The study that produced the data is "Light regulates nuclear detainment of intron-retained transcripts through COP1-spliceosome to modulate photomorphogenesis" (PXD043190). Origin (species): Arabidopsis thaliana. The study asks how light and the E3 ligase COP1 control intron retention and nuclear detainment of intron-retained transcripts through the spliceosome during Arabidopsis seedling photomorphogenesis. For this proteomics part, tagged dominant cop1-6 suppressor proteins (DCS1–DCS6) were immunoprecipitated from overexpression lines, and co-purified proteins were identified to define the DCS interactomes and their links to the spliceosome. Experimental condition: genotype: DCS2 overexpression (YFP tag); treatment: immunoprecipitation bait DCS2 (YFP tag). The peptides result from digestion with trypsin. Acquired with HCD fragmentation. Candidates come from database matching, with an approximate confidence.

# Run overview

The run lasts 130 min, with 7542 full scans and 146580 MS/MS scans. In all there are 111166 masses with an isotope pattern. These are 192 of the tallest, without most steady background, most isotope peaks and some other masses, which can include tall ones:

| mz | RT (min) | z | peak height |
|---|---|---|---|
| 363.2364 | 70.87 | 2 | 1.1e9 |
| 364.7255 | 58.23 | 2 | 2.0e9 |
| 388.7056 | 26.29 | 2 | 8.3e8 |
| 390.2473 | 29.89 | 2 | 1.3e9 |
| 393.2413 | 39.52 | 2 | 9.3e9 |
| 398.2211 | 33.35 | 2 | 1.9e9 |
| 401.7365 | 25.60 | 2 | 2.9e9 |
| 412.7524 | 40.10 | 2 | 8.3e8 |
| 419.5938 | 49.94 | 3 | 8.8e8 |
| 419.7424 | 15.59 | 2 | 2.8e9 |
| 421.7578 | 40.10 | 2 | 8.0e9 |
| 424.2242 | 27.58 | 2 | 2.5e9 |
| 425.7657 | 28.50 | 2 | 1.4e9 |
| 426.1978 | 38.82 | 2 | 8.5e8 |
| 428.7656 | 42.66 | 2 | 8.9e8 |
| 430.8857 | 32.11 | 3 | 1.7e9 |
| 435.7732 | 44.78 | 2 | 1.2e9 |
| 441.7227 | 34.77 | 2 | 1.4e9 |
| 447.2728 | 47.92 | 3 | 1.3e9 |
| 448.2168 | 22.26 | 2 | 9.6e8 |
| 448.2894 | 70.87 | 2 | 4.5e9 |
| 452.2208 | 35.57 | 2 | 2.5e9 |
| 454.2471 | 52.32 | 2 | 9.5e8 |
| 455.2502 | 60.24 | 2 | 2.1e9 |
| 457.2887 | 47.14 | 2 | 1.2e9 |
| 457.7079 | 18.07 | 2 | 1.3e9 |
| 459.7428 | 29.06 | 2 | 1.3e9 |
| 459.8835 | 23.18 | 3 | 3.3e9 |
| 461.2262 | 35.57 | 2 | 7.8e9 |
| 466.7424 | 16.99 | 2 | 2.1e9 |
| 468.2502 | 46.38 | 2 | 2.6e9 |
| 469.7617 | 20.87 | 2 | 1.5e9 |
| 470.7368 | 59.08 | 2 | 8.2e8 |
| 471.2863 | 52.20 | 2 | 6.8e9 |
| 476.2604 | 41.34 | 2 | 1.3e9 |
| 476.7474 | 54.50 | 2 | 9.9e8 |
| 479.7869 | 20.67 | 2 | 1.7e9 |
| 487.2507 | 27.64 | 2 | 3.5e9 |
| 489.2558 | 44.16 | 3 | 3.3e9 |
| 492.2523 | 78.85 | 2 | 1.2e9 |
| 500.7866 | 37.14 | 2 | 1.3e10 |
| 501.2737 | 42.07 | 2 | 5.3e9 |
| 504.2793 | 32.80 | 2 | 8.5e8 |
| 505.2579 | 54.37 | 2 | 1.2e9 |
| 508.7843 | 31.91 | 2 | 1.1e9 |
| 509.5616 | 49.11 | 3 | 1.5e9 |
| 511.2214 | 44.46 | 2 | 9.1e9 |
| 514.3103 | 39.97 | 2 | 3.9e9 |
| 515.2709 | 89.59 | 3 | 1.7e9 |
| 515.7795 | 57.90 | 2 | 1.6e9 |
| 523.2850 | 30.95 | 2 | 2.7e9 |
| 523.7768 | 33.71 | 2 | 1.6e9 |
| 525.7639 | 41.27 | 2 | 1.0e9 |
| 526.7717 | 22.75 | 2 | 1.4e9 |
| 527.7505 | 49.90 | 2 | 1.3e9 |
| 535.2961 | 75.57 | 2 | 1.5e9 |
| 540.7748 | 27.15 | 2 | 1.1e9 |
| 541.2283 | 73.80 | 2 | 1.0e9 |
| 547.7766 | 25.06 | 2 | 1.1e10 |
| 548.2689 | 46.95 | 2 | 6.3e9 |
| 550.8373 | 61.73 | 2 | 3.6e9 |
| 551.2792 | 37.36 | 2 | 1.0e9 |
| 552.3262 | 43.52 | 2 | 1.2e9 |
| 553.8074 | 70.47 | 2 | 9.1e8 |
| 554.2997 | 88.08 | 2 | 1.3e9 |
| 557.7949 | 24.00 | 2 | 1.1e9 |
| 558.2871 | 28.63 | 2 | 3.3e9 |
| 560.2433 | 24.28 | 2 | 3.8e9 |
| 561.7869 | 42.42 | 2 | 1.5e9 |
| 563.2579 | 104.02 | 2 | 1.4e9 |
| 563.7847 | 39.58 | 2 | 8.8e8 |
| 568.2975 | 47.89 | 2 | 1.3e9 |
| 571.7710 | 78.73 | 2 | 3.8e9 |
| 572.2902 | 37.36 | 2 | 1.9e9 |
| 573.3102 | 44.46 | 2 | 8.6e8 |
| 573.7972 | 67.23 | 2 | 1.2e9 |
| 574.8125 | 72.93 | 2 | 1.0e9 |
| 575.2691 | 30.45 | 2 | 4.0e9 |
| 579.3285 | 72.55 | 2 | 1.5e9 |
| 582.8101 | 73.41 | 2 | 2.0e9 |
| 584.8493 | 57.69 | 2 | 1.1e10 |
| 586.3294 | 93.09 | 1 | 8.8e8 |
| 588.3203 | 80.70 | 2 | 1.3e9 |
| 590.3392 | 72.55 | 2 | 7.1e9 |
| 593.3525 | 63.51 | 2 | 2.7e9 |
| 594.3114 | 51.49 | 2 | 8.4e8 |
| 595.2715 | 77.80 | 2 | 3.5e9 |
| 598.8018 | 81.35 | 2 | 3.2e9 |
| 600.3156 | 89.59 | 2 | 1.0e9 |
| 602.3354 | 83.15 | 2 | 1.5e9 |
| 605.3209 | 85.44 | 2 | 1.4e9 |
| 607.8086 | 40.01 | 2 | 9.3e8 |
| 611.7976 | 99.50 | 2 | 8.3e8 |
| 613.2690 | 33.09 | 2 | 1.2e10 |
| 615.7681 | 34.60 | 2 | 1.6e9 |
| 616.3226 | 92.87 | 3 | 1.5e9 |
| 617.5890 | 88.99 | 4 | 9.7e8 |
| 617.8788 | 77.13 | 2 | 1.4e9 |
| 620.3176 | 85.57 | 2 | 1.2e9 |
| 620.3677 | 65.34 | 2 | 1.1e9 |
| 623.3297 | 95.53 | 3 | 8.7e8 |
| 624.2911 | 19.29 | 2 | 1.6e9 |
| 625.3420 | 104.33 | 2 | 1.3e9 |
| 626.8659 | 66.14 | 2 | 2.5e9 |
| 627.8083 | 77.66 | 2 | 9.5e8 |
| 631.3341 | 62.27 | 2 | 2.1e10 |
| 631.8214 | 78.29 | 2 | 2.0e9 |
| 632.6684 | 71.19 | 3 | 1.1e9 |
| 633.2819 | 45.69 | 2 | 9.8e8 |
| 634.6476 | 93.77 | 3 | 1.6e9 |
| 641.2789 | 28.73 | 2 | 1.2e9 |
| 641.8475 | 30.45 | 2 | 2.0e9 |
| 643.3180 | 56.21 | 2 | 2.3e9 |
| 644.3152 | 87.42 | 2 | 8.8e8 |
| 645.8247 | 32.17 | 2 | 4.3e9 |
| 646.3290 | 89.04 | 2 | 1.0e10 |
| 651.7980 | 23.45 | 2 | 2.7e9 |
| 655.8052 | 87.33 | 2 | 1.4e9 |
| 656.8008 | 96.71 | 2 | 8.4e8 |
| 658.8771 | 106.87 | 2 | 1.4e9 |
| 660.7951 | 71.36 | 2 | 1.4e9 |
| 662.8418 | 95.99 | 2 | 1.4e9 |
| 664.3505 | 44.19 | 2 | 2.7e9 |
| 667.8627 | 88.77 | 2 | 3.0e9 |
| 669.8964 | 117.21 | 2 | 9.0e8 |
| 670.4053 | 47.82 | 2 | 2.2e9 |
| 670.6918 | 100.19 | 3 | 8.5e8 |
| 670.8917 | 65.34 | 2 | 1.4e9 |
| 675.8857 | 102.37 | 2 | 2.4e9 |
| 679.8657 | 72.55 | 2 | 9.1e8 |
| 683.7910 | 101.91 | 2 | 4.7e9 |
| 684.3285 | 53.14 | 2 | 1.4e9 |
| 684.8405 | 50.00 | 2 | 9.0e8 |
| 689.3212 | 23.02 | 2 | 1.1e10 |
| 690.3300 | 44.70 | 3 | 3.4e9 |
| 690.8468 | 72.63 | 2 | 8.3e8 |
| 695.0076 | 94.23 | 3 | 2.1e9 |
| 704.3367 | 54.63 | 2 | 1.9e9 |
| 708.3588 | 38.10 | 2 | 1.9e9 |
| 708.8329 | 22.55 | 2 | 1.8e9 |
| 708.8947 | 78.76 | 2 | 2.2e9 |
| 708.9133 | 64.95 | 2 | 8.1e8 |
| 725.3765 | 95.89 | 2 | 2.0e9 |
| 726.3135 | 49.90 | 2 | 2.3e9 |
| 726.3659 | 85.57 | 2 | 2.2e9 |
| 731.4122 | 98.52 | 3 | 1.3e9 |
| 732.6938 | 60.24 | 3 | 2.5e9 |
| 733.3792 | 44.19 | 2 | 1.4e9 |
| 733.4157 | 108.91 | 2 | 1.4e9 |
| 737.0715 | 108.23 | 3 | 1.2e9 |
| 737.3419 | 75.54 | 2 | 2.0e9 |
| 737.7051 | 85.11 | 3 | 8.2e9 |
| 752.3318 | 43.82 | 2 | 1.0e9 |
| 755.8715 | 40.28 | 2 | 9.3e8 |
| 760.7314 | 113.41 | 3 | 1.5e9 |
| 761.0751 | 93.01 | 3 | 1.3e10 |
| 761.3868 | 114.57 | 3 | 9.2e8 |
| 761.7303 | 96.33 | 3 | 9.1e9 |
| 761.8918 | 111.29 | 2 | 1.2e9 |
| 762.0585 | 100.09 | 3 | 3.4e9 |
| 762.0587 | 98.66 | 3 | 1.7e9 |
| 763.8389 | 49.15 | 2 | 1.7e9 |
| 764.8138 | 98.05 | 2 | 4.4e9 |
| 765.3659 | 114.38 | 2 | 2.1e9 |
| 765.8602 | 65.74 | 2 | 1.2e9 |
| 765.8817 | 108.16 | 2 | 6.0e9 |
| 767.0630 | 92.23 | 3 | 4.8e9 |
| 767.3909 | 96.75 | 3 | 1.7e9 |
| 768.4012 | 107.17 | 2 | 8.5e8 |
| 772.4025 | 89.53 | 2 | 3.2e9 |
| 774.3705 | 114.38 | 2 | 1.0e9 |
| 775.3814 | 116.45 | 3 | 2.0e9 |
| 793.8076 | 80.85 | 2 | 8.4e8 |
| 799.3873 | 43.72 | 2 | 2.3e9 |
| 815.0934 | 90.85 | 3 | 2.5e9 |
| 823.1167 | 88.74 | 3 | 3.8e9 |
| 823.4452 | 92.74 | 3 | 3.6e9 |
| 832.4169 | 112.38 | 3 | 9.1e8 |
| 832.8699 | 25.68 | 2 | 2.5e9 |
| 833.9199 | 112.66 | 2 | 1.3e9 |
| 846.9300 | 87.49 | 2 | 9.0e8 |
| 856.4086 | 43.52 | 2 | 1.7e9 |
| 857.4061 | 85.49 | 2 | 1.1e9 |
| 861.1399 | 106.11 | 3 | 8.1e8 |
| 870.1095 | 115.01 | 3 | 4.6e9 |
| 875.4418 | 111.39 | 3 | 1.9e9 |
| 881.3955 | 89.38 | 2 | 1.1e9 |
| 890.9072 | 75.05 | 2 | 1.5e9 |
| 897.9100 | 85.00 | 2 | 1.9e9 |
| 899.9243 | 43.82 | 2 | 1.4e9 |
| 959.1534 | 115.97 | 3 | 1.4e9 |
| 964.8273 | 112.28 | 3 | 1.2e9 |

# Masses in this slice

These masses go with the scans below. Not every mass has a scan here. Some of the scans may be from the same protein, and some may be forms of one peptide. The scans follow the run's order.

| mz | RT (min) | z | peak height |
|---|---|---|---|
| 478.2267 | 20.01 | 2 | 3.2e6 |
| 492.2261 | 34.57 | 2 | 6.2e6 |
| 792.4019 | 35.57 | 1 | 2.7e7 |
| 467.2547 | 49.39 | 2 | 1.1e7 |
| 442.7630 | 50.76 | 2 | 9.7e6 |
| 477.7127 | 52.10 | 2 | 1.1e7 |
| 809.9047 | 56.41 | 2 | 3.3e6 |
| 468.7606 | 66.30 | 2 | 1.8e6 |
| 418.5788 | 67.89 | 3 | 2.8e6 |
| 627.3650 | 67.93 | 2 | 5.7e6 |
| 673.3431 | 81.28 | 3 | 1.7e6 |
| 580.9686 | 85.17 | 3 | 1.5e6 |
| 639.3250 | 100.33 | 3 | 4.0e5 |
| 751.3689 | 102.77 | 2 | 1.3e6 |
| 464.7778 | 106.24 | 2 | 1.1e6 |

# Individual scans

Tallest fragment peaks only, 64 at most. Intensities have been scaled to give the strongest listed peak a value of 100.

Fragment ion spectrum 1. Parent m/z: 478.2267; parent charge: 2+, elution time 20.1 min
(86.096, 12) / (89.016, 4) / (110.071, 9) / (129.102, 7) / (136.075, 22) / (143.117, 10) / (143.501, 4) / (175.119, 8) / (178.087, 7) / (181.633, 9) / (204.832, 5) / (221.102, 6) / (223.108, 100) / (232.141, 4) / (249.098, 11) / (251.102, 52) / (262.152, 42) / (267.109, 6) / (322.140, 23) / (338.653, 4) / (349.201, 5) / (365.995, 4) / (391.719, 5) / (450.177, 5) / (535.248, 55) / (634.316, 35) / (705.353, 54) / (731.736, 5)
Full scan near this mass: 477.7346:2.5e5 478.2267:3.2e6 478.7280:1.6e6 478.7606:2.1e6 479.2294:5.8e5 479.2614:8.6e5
ID: SYAVGTDSR [very strong, 99%]
Ion assignments: 175.119 y1, 262.152 y2, 535.248 y5, 634.316 y6, 705.353 y7, 251.102 b2, 322.140 b3, 223.108 a2, 136.075 immonium Y

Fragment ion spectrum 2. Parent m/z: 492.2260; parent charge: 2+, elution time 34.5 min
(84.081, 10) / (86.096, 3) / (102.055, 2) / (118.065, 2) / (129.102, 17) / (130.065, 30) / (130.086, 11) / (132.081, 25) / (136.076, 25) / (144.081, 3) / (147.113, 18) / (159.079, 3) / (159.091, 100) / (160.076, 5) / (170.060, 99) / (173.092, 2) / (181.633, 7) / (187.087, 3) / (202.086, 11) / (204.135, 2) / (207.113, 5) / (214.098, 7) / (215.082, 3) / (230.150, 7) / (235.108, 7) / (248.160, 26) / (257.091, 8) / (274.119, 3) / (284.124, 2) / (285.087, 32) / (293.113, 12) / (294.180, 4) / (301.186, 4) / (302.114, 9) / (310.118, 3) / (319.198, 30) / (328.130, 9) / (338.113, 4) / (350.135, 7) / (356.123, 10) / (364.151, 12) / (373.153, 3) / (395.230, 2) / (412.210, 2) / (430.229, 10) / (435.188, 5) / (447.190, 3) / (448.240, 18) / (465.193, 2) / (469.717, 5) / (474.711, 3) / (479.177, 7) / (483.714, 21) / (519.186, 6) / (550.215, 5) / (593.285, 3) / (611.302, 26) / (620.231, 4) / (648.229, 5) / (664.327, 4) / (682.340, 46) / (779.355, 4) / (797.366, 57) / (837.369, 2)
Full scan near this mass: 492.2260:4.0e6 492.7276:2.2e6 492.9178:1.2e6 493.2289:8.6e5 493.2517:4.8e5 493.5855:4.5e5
ID: WDAYEATK [very strong, 99%]
Ion assignments: 147.113 y1, 248.160 y2, 319.198 y3, 448.240 y4, 611.302 y5, 682.340 y6, 797.366 y7, 302.114 b2, 373.153 b3, 129.102 y1-H2O, 130.086 y1-NH3, 230.150 y2-H2O, 301.186 y3-H2O, 430.229 y4-H2O, 664.327 y6-H2O, 779.355 y7-H2O, 274.119 a2, 483.714 prec-NH3^2+, 173.092 int(AT), 207.113 int(AY-CO), 235.108 int(AY), 293.113 int(YE), 350.135 int(DAY), 364.151 int(AYE), 435.188 int(AYEA), 479.177 int(DAYE), 84.081 immonium K-NH3, 102.055 immonium E, 136.076 immonium Y, 159.091 immonium W

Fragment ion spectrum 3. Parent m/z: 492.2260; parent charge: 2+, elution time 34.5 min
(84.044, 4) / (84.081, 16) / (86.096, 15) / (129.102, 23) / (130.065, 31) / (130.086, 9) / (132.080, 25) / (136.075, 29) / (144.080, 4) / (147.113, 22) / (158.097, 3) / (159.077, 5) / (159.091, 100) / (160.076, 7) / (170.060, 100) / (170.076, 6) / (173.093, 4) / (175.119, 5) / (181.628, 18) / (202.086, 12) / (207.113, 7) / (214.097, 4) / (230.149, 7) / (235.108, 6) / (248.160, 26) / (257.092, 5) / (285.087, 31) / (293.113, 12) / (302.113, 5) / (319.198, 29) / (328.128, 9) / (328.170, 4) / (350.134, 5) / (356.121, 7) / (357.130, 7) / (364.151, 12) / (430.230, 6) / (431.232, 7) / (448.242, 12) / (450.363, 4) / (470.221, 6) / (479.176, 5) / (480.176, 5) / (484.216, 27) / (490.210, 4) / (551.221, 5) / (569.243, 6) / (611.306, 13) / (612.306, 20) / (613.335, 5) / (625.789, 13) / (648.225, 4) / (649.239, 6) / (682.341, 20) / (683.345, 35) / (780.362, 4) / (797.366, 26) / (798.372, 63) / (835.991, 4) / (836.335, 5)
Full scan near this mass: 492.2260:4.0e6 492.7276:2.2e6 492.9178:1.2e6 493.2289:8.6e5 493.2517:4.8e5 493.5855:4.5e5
The same precursor as scan 2 and at about the same time. The peaks in common include that scan's b2, y1, y2, y3, y4, y5, y6 and y7.
ID: WDAYEATK [very strong, 99%]
Ion assignments: 147.113 y1, 248.160 y2, 319.198 y3, 448.242 y4, 611.306 y5, 682.341 y6, 797.366 y7, 302.113 b2, 129.102 y1-H2O, 130.086 y1-NH3, 230.149 y2-H2O, 430.230 y4-H2O, 350.134 int(DAY), 364.151 int(AYE), 479.176 int(DAYE), 84.044 immonium E-H2O, 84.081 immonium K-NH3, 136.075 immonium Y, 159.091 immonium W

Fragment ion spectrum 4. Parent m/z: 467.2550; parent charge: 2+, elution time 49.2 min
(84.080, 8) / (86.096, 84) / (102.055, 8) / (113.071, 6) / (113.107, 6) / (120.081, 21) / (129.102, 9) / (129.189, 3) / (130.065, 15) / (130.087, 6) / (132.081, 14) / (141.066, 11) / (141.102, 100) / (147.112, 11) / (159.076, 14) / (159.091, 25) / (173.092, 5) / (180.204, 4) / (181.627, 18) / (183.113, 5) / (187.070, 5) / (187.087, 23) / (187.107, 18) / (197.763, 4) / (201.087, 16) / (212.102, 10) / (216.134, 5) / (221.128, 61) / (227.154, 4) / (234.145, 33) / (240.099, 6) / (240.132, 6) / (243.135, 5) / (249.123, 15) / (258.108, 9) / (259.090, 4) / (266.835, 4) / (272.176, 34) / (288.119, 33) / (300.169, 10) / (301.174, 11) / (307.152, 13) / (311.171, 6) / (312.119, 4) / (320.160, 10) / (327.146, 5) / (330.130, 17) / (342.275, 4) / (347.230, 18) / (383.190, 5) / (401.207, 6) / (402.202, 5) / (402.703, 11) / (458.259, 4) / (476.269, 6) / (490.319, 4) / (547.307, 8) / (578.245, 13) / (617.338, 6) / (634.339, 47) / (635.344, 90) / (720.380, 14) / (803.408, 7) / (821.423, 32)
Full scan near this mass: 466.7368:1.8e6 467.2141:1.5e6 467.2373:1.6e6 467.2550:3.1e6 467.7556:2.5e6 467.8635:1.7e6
ID: LWSAELSK [very strong, 99%]
Ion assignments: 147.112 y1, 234.145 y2, 347.230 y3, 476.269 y4, 547.307 y5, 634.339 y6, 300.169 b2, 129.102 y1-H2O, 130.087 y1-NH3, 216.134 y2-H2O, 458.259 y4-H2O, 402.202 y7-NH3^2+, 272.176 a2, 288.119 int(SAE), 84.080 immonium K-NH3, 86.096 immonium L/I, 102.055 immonium E, 159.091 immonium W

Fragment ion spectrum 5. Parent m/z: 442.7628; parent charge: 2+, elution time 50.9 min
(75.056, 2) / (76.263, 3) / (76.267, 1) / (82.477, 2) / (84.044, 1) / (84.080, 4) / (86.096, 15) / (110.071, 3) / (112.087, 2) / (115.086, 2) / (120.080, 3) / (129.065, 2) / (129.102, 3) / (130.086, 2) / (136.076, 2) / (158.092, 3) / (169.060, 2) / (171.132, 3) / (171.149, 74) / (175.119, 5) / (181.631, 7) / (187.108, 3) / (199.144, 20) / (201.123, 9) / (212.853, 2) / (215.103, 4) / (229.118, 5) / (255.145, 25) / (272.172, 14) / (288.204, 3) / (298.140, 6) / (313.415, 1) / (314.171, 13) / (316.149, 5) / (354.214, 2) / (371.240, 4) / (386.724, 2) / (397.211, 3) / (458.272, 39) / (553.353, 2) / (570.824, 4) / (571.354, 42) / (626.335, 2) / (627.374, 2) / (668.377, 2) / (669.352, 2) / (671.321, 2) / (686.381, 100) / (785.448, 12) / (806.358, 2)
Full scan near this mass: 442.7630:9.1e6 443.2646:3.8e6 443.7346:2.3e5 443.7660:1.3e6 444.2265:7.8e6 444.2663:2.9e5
ID: VVDISVPR [very strong, 99%]
Ion assignments: 175.119 y1, 272.172 y2, 371.240 y3, 458.272 y4, 571.354 y5, 686.381 y6, 785.448 y7, 199.144 b2, 314.171 b3, 158.092 y1-NH3, 255.145 y2-NH3, 354.214 y3-NH3, 668.377 y6-H2O, 669.352 y6-NH3, 171.149 a2, 187.108 int(SV), 201.123 int(IS), 215.103 int(VD), 229.118 int(DI), 298.140 int(DIS-H2O), 316.149 int(DIS), 86.096 immonium L/I, 112.087 immonium R-NH3

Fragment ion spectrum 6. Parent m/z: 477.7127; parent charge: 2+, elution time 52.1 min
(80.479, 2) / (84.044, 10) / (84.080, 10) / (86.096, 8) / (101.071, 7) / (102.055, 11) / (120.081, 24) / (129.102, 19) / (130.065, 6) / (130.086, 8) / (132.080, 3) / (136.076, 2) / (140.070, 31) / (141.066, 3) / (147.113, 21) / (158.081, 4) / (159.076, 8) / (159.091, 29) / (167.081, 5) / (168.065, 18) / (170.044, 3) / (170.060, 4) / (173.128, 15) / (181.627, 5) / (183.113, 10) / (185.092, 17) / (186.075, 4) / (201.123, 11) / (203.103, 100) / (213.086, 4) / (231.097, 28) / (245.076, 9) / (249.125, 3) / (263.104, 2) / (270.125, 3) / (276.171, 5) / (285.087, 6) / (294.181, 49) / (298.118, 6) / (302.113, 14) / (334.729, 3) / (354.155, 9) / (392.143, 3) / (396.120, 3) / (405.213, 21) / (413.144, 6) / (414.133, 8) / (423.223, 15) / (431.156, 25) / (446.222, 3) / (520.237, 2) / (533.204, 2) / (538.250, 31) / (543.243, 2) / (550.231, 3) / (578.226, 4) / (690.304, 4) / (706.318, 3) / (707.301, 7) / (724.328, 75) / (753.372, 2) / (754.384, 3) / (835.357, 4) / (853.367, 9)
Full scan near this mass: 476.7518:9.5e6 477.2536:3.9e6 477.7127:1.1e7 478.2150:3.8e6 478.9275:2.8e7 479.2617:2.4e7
ID: TEWDEFK [very strong, 99%]
Ion assignments: 147.113 y1, 294.181 y2, 423.223 y3, 538.250 y4, 724.328 y5, 853.367 y6, 231.097 b2, 129.102 y1-H2O, 130.086 y1-NH3, 276.171 y2-H2O, 405.213 y3-H2O, 520.237 y4-H2O, 706.318 y5-H2O, 707.301 y5-NH3, 354.155 y5-NH3^2+, 835.357 y6-H2O, 213.086 b2-H2O, 203.103 a2, 245.076 int(DE), 302.113 int(WD), 392.143 int(DEF), 413.144 int(EWD-H2O), 431.156 int(EWD), 578.226 int(WDEF), 84.044 immonium E-H2O, 84.080 immonium K-NH3, 102.055 immonium E, 120.081 immonium F, 159.091 immonium W

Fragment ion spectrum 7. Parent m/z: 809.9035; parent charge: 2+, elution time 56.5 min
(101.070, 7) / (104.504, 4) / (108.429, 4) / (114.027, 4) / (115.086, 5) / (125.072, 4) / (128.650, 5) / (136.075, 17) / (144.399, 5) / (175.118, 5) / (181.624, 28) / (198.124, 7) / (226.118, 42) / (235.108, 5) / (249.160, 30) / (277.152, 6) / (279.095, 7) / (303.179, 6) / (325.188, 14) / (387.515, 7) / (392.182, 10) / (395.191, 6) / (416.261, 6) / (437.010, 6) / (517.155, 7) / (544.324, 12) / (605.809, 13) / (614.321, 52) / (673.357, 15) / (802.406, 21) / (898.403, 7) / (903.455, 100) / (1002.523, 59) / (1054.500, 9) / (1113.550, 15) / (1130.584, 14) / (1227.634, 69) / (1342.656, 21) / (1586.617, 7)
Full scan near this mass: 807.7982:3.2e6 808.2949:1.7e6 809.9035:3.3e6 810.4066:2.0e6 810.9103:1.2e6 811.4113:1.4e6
ID: IYDPQVTEEQIQR [very strong, 99%]
Ion assignments: 175.118 y1, 303.179 y2, 416.261 y3, 544.324 y4, 673.357 y5, 802.406 y6, 903.455 y7, 1002.523 y8, 1130.584 y9, 1227.634 y10, 614.321 y10^2+, 1342.656 y11, 277.152 b2, 392.182 b3, 1113.550 y9-NH3, 605.809 y10-NH3^2+, 249.160 a2, 198.124 int(PQ-CO), 226.118 int(PQ), 279.095 int(YD), 325.188 int(PQV), 101.070 immonium Q, 136.075 immonium Y

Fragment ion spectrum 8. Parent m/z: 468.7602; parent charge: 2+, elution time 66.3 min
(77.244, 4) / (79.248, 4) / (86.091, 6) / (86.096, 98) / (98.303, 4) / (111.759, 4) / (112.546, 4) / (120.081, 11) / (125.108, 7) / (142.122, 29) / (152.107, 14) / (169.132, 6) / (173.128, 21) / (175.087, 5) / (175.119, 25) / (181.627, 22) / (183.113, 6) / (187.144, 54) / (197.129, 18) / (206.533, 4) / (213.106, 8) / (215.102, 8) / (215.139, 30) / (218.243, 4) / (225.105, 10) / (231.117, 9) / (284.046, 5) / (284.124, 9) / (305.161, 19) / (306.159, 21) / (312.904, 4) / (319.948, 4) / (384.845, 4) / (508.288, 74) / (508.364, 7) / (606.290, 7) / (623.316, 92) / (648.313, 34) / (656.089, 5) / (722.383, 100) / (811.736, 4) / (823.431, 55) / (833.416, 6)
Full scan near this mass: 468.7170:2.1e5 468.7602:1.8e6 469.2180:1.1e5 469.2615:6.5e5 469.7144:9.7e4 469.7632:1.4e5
ID: LTVDSVFR [very strong, 99%]
Ion assignments: 175.119 y1, 508.288 y4, 623.316 y5, 722.383 y6, 823.431 y7, 215.139 b2, 305.161 y2-NH3, 606.290 y5-NH3, 197.129 b2-H2O, 187.144 a2, 215.102 int(VD), 86.096 immonium L/I, 120.081 immonium F

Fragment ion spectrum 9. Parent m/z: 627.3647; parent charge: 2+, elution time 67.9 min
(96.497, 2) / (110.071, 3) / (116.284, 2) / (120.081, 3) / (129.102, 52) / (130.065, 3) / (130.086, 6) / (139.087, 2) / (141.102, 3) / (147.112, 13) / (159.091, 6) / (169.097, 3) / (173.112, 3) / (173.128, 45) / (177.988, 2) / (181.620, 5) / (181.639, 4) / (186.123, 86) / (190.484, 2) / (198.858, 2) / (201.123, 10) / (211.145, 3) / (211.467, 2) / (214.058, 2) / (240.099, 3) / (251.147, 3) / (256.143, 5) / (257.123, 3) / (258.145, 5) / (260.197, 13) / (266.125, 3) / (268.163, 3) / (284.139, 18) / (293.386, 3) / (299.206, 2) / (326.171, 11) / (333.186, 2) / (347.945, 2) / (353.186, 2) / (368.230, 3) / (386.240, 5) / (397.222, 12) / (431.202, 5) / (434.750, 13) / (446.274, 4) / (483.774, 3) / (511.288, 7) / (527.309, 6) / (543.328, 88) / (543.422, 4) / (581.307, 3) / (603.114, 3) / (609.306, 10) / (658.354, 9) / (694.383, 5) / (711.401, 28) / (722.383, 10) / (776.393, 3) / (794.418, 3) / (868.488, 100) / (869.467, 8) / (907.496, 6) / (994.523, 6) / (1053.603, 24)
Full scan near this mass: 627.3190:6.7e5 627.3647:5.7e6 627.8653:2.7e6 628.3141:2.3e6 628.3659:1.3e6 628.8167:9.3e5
ID: SIGKPLDPWLK [very strong, 99%]
Ion assignments: 147.112 y1, 260.197 y2, 446.274 y3, 543.328 y4, 658.354 y5, 868.488 y7, 434.750 y7^2+, 1053.603 y9, 527.309 y9^2+, 201.123 b2, 258.145 b3, 386.240 b4, 711.401 b7, 994.523 b9, 129.102 y1-H2O, 130.086 y1-NH3, 368.230 b4-H2O, 694.383 b7-NH3, 173.128 a2, 186.123 int(GK), 211.145 int(PL), 256.143 int(PW-CO), 284.139 int(PW), 299.206 int(IGK), 326.171 int(PLD), 397.222 int(PWL), 609.306 int(PLDPW), 722.383 int(PLDPWL), 159.091 immonium W

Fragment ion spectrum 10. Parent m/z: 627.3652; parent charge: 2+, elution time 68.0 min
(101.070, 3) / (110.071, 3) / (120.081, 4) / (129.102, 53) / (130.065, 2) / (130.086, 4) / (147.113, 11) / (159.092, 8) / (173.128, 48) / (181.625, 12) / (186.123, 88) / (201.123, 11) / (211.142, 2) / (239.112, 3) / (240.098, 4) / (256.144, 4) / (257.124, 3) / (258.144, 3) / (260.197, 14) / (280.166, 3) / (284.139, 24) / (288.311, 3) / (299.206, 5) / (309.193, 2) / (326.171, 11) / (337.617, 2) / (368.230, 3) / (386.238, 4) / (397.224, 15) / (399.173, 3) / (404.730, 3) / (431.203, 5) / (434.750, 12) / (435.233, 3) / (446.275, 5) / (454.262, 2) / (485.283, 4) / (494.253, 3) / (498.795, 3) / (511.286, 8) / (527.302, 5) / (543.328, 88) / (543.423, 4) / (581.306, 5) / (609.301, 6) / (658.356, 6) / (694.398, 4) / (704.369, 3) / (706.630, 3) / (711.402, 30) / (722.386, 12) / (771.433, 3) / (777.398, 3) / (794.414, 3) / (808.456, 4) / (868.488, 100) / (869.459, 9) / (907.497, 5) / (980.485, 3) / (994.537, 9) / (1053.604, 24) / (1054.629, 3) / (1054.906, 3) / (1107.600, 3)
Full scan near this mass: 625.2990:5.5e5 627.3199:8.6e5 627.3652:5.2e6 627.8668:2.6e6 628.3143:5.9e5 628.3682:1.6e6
The same precursor as scan 9 and at about the same time. The peaks in common include that scan's y2, y3, y4, y5, y7, y7^2+, y9 and y9^2+.
ID: SIGKPLDPWLK [very strong, 99%]
Ion assignments: 147.113 y1, 260.197 y2, 446.275 y3, 543.328 y4, 658.356 y5, 771.433 y6, 868.488 y7, 434.750 y7^2+, 498.795 y8^2+, 1053.604 y9, 527.302 y9^2+, 201.123 b2, 258.144 b3, 386.238 b4, 711.402 b7, 808.456 b8, 404.730 b8^2+, 994.537 b9, 129.102 y1-H2O, 130.086 y1-NH3, 368.230 b4-H2O, 173.128 a2, 186.123 int(GK), 211.142 int(PL), 256.144 int(PW-CO), 284.139 int(PW), 299.206 int(IGK), 326.171 int(PLD), 397.224 int(PWL), 454.262 int(KPLD), 609.301 int(PLDPW), 722.386 int(PLDPWL), 159.092 immonium W

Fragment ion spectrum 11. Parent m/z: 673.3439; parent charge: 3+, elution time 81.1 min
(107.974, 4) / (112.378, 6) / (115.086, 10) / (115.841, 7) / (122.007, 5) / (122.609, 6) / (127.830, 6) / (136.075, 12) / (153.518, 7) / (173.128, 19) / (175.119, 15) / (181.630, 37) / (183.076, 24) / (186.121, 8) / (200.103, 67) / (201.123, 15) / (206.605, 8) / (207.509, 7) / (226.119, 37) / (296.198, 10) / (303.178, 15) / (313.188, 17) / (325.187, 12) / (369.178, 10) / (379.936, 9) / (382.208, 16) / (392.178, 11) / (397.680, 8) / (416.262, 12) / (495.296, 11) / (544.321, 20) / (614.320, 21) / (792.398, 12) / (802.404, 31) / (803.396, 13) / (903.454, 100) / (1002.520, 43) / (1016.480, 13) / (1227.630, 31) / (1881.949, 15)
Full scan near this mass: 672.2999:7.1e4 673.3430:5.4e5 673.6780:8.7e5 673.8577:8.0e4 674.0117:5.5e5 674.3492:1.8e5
Relative to scan 7, this peptide measures about 399.22 Da heavier. Shared peaks include that scan's y2, y3, y4, y6, y7, y8, y10 and y10^2+.
ID: AQISIYDPQVTEEQIQR [very strong, 99%]
Ion assignments: 175.119 y1, 303.178 y2, 416.262 y3, 544.321 y4, 802.404 y6, 903.454 y7, 1002.520 y8, 1227.630 y10, 614.320 y10^2+, 200.103 b2, 313.188 b3, 183.076 b2-NH3, 382.208 b4-H2O, 495.296 b5-H2O, 173.128 int(IS-CO), 201.123 int(IS), 226.119 int(PQ), 325.187 int(PQV), 136.075 immonium Y

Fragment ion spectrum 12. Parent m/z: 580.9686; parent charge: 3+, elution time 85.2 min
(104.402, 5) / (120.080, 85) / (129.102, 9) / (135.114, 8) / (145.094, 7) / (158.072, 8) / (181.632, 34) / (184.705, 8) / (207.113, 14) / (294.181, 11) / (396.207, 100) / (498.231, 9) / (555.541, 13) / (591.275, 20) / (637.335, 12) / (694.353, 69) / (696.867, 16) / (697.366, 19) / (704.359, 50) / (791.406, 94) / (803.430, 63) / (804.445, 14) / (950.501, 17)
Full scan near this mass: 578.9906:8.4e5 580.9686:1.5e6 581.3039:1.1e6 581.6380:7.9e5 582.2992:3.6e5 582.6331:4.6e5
ID: KEGEFLVFPGGGTQFK [strong, 90%]
Ion assignments: 294.181 y2, 637.335 y6, 694.353 y7, 791.406 y8, 396.207 y8^2+, 591.275 b5, 704.359 b6, 803.430 b7, 950.501 b8, 129.102 y1-H2O, 498.231 int(PGGGTQ), 120.080 immonium F

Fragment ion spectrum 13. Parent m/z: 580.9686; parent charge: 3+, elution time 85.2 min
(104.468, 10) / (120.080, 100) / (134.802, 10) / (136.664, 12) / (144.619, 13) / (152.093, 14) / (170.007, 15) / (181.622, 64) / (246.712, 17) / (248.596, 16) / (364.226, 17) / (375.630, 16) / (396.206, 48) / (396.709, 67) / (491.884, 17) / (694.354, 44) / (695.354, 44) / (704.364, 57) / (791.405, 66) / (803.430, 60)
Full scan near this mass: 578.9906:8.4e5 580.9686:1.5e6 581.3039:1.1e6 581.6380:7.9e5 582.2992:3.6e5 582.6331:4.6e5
Same precursor as scan 12 and at about the same time. Shared peaks include scan 12's b6, b7, y7, y8 and y8^2+.
ID: KEGEFLVFPGGGTQFK [strong, 90%]
Ion assignments: 694.354 y7, 791.405 y8, 396.206 y8^2+, 704.364 b6, 803.430 b7, 120.080 immonium F

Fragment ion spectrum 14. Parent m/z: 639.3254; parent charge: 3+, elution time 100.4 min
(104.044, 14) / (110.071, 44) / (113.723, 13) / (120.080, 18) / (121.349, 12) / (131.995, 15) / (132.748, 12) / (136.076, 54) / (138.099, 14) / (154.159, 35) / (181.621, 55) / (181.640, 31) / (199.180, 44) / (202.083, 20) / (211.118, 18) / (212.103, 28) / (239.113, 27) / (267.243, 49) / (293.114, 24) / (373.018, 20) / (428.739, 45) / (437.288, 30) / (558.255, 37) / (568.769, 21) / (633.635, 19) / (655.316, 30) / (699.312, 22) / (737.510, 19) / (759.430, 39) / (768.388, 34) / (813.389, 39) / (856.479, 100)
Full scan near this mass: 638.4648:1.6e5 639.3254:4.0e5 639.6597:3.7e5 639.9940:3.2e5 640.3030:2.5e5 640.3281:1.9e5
ID: NSDQLPIYEPGLDDIVK [strong, 90%]
Ion assignments: 759.430 y7, 856.479 y8, 428.739 y8^2+, 202.083 b2, 558.255 b5, 655.316 b6, 768.388 b7, 136.076 immonium Y

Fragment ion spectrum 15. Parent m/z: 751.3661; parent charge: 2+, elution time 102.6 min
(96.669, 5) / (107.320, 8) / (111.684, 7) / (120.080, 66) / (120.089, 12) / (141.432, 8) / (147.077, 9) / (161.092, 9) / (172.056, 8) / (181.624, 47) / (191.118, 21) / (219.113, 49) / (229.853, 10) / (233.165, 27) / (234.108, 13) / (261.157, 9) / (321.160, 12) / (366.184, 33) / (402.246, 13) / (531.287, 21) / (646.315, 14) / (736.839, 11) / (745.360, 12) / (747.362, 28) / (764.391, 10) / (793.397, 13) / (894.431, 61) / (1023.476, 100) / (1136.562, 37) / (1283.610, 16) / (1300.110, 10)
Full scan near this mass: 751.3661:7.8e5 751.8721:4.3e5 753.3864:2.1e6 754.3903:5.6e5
ID: FAFIEFTDEVGAR [very strong, 99%]
Ion assignments: 402.246 y4, 531.287 y5, 646.315 y6, 747.362 y7, 894.431 y8, 1023.476 y9, 1136.562 y10, 219.113 b2, 366.184 b3, 191.118 a2, 233.165 int(FI-CO), 261.157 int(FI), 120.080 immonium F

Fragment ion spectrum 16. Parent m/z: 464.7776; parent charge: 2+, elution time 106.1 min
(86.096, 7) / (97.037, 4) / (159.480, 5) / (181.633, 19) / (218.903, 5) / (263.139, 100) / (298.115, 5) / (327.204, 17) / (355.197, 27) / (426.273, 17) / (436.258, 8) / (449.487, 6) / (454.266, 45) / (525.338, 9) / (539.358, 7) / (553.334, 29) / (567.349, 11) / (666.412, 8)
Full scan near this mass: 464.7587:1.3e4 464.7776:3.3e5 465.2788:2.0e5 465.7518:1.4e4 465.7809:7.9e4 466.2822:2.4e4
ID: VPTGVVIPF [very strong, 98%]
Ion assignments: 263.139 y2, 355.197 b4, 454.266 b5, 553.334 b6, 666.412 b7, 436.258 b5-H2O, 327.204 a4, 426.273 a5, 525.338 a6, 567.349 int(PTGVVI), 86.096 immonium L/I

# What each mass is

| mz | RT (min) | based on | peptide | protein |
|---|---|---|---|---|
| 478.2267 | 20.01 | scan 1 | SYAVGTDSR | UGD4 (or a close relative) |
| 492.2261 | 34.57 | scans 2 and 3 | WDAYEATK | UGD4 (or a close relative) |
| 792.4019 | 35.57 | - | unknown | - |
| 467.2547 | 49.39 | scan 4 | LWSAELSK | UGD4 (or a close relative) |
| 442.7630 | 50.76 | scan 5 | VVDISVPR | UGD4 (or a close relative) |
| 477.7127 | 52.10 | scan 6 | TEWDEFK | UGD4 (or a close relative) |
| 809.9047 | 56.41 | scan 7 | IYDPQVTEEQIQR | UGD4 (or a close relative) |
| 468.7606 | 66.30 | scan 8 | LTVDSVFR | GWD3 |
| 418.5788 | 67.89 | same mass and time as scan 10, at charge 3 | SIGKPLDPWLK | UGD4 |
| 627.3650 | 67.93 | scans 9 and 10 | SIGKPLDPWLK | UGD4 |
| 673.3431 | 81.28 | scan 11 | AQISIYDPQVTEEQIQR | UGD4 |
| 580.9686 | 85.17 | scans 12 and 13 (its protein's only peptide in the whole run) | KEGEFLVFPGGGTQFK | At2g40280 (rests on one peptide) |
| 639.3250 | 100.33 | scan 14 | NSDQLPIYEPGLDDIVK | UGD4 |
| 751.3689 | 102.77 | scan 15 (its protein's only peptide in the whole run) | FAFIEFTDEVGAR | CID12 (rests on one peptide) |
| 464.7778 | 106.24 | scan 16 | VPTGVVIPF | GWD3 |

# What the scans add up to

- Scans 1, 2, 3, 4, 5, 6, 7, 9, 10, 11 and 14: 9 peptides of UDP-glucose 6-dehydrogenase 4 (UGD4, Q9FM01). These scans cover residues 31-38, 43-59, 209-216, 248-256, 358-374, 404-411, 420-426 and 464-474 of its 480 residues. 6 of the peptides could also come from a close relative.
- Scans 8 and 16: 2 peptides of Phosphoglucan, water dikinase, chloroplastic (GWD3, Q6ZY51). These scans cover residues 908-916 and 1146-1153 of its 1196 residues.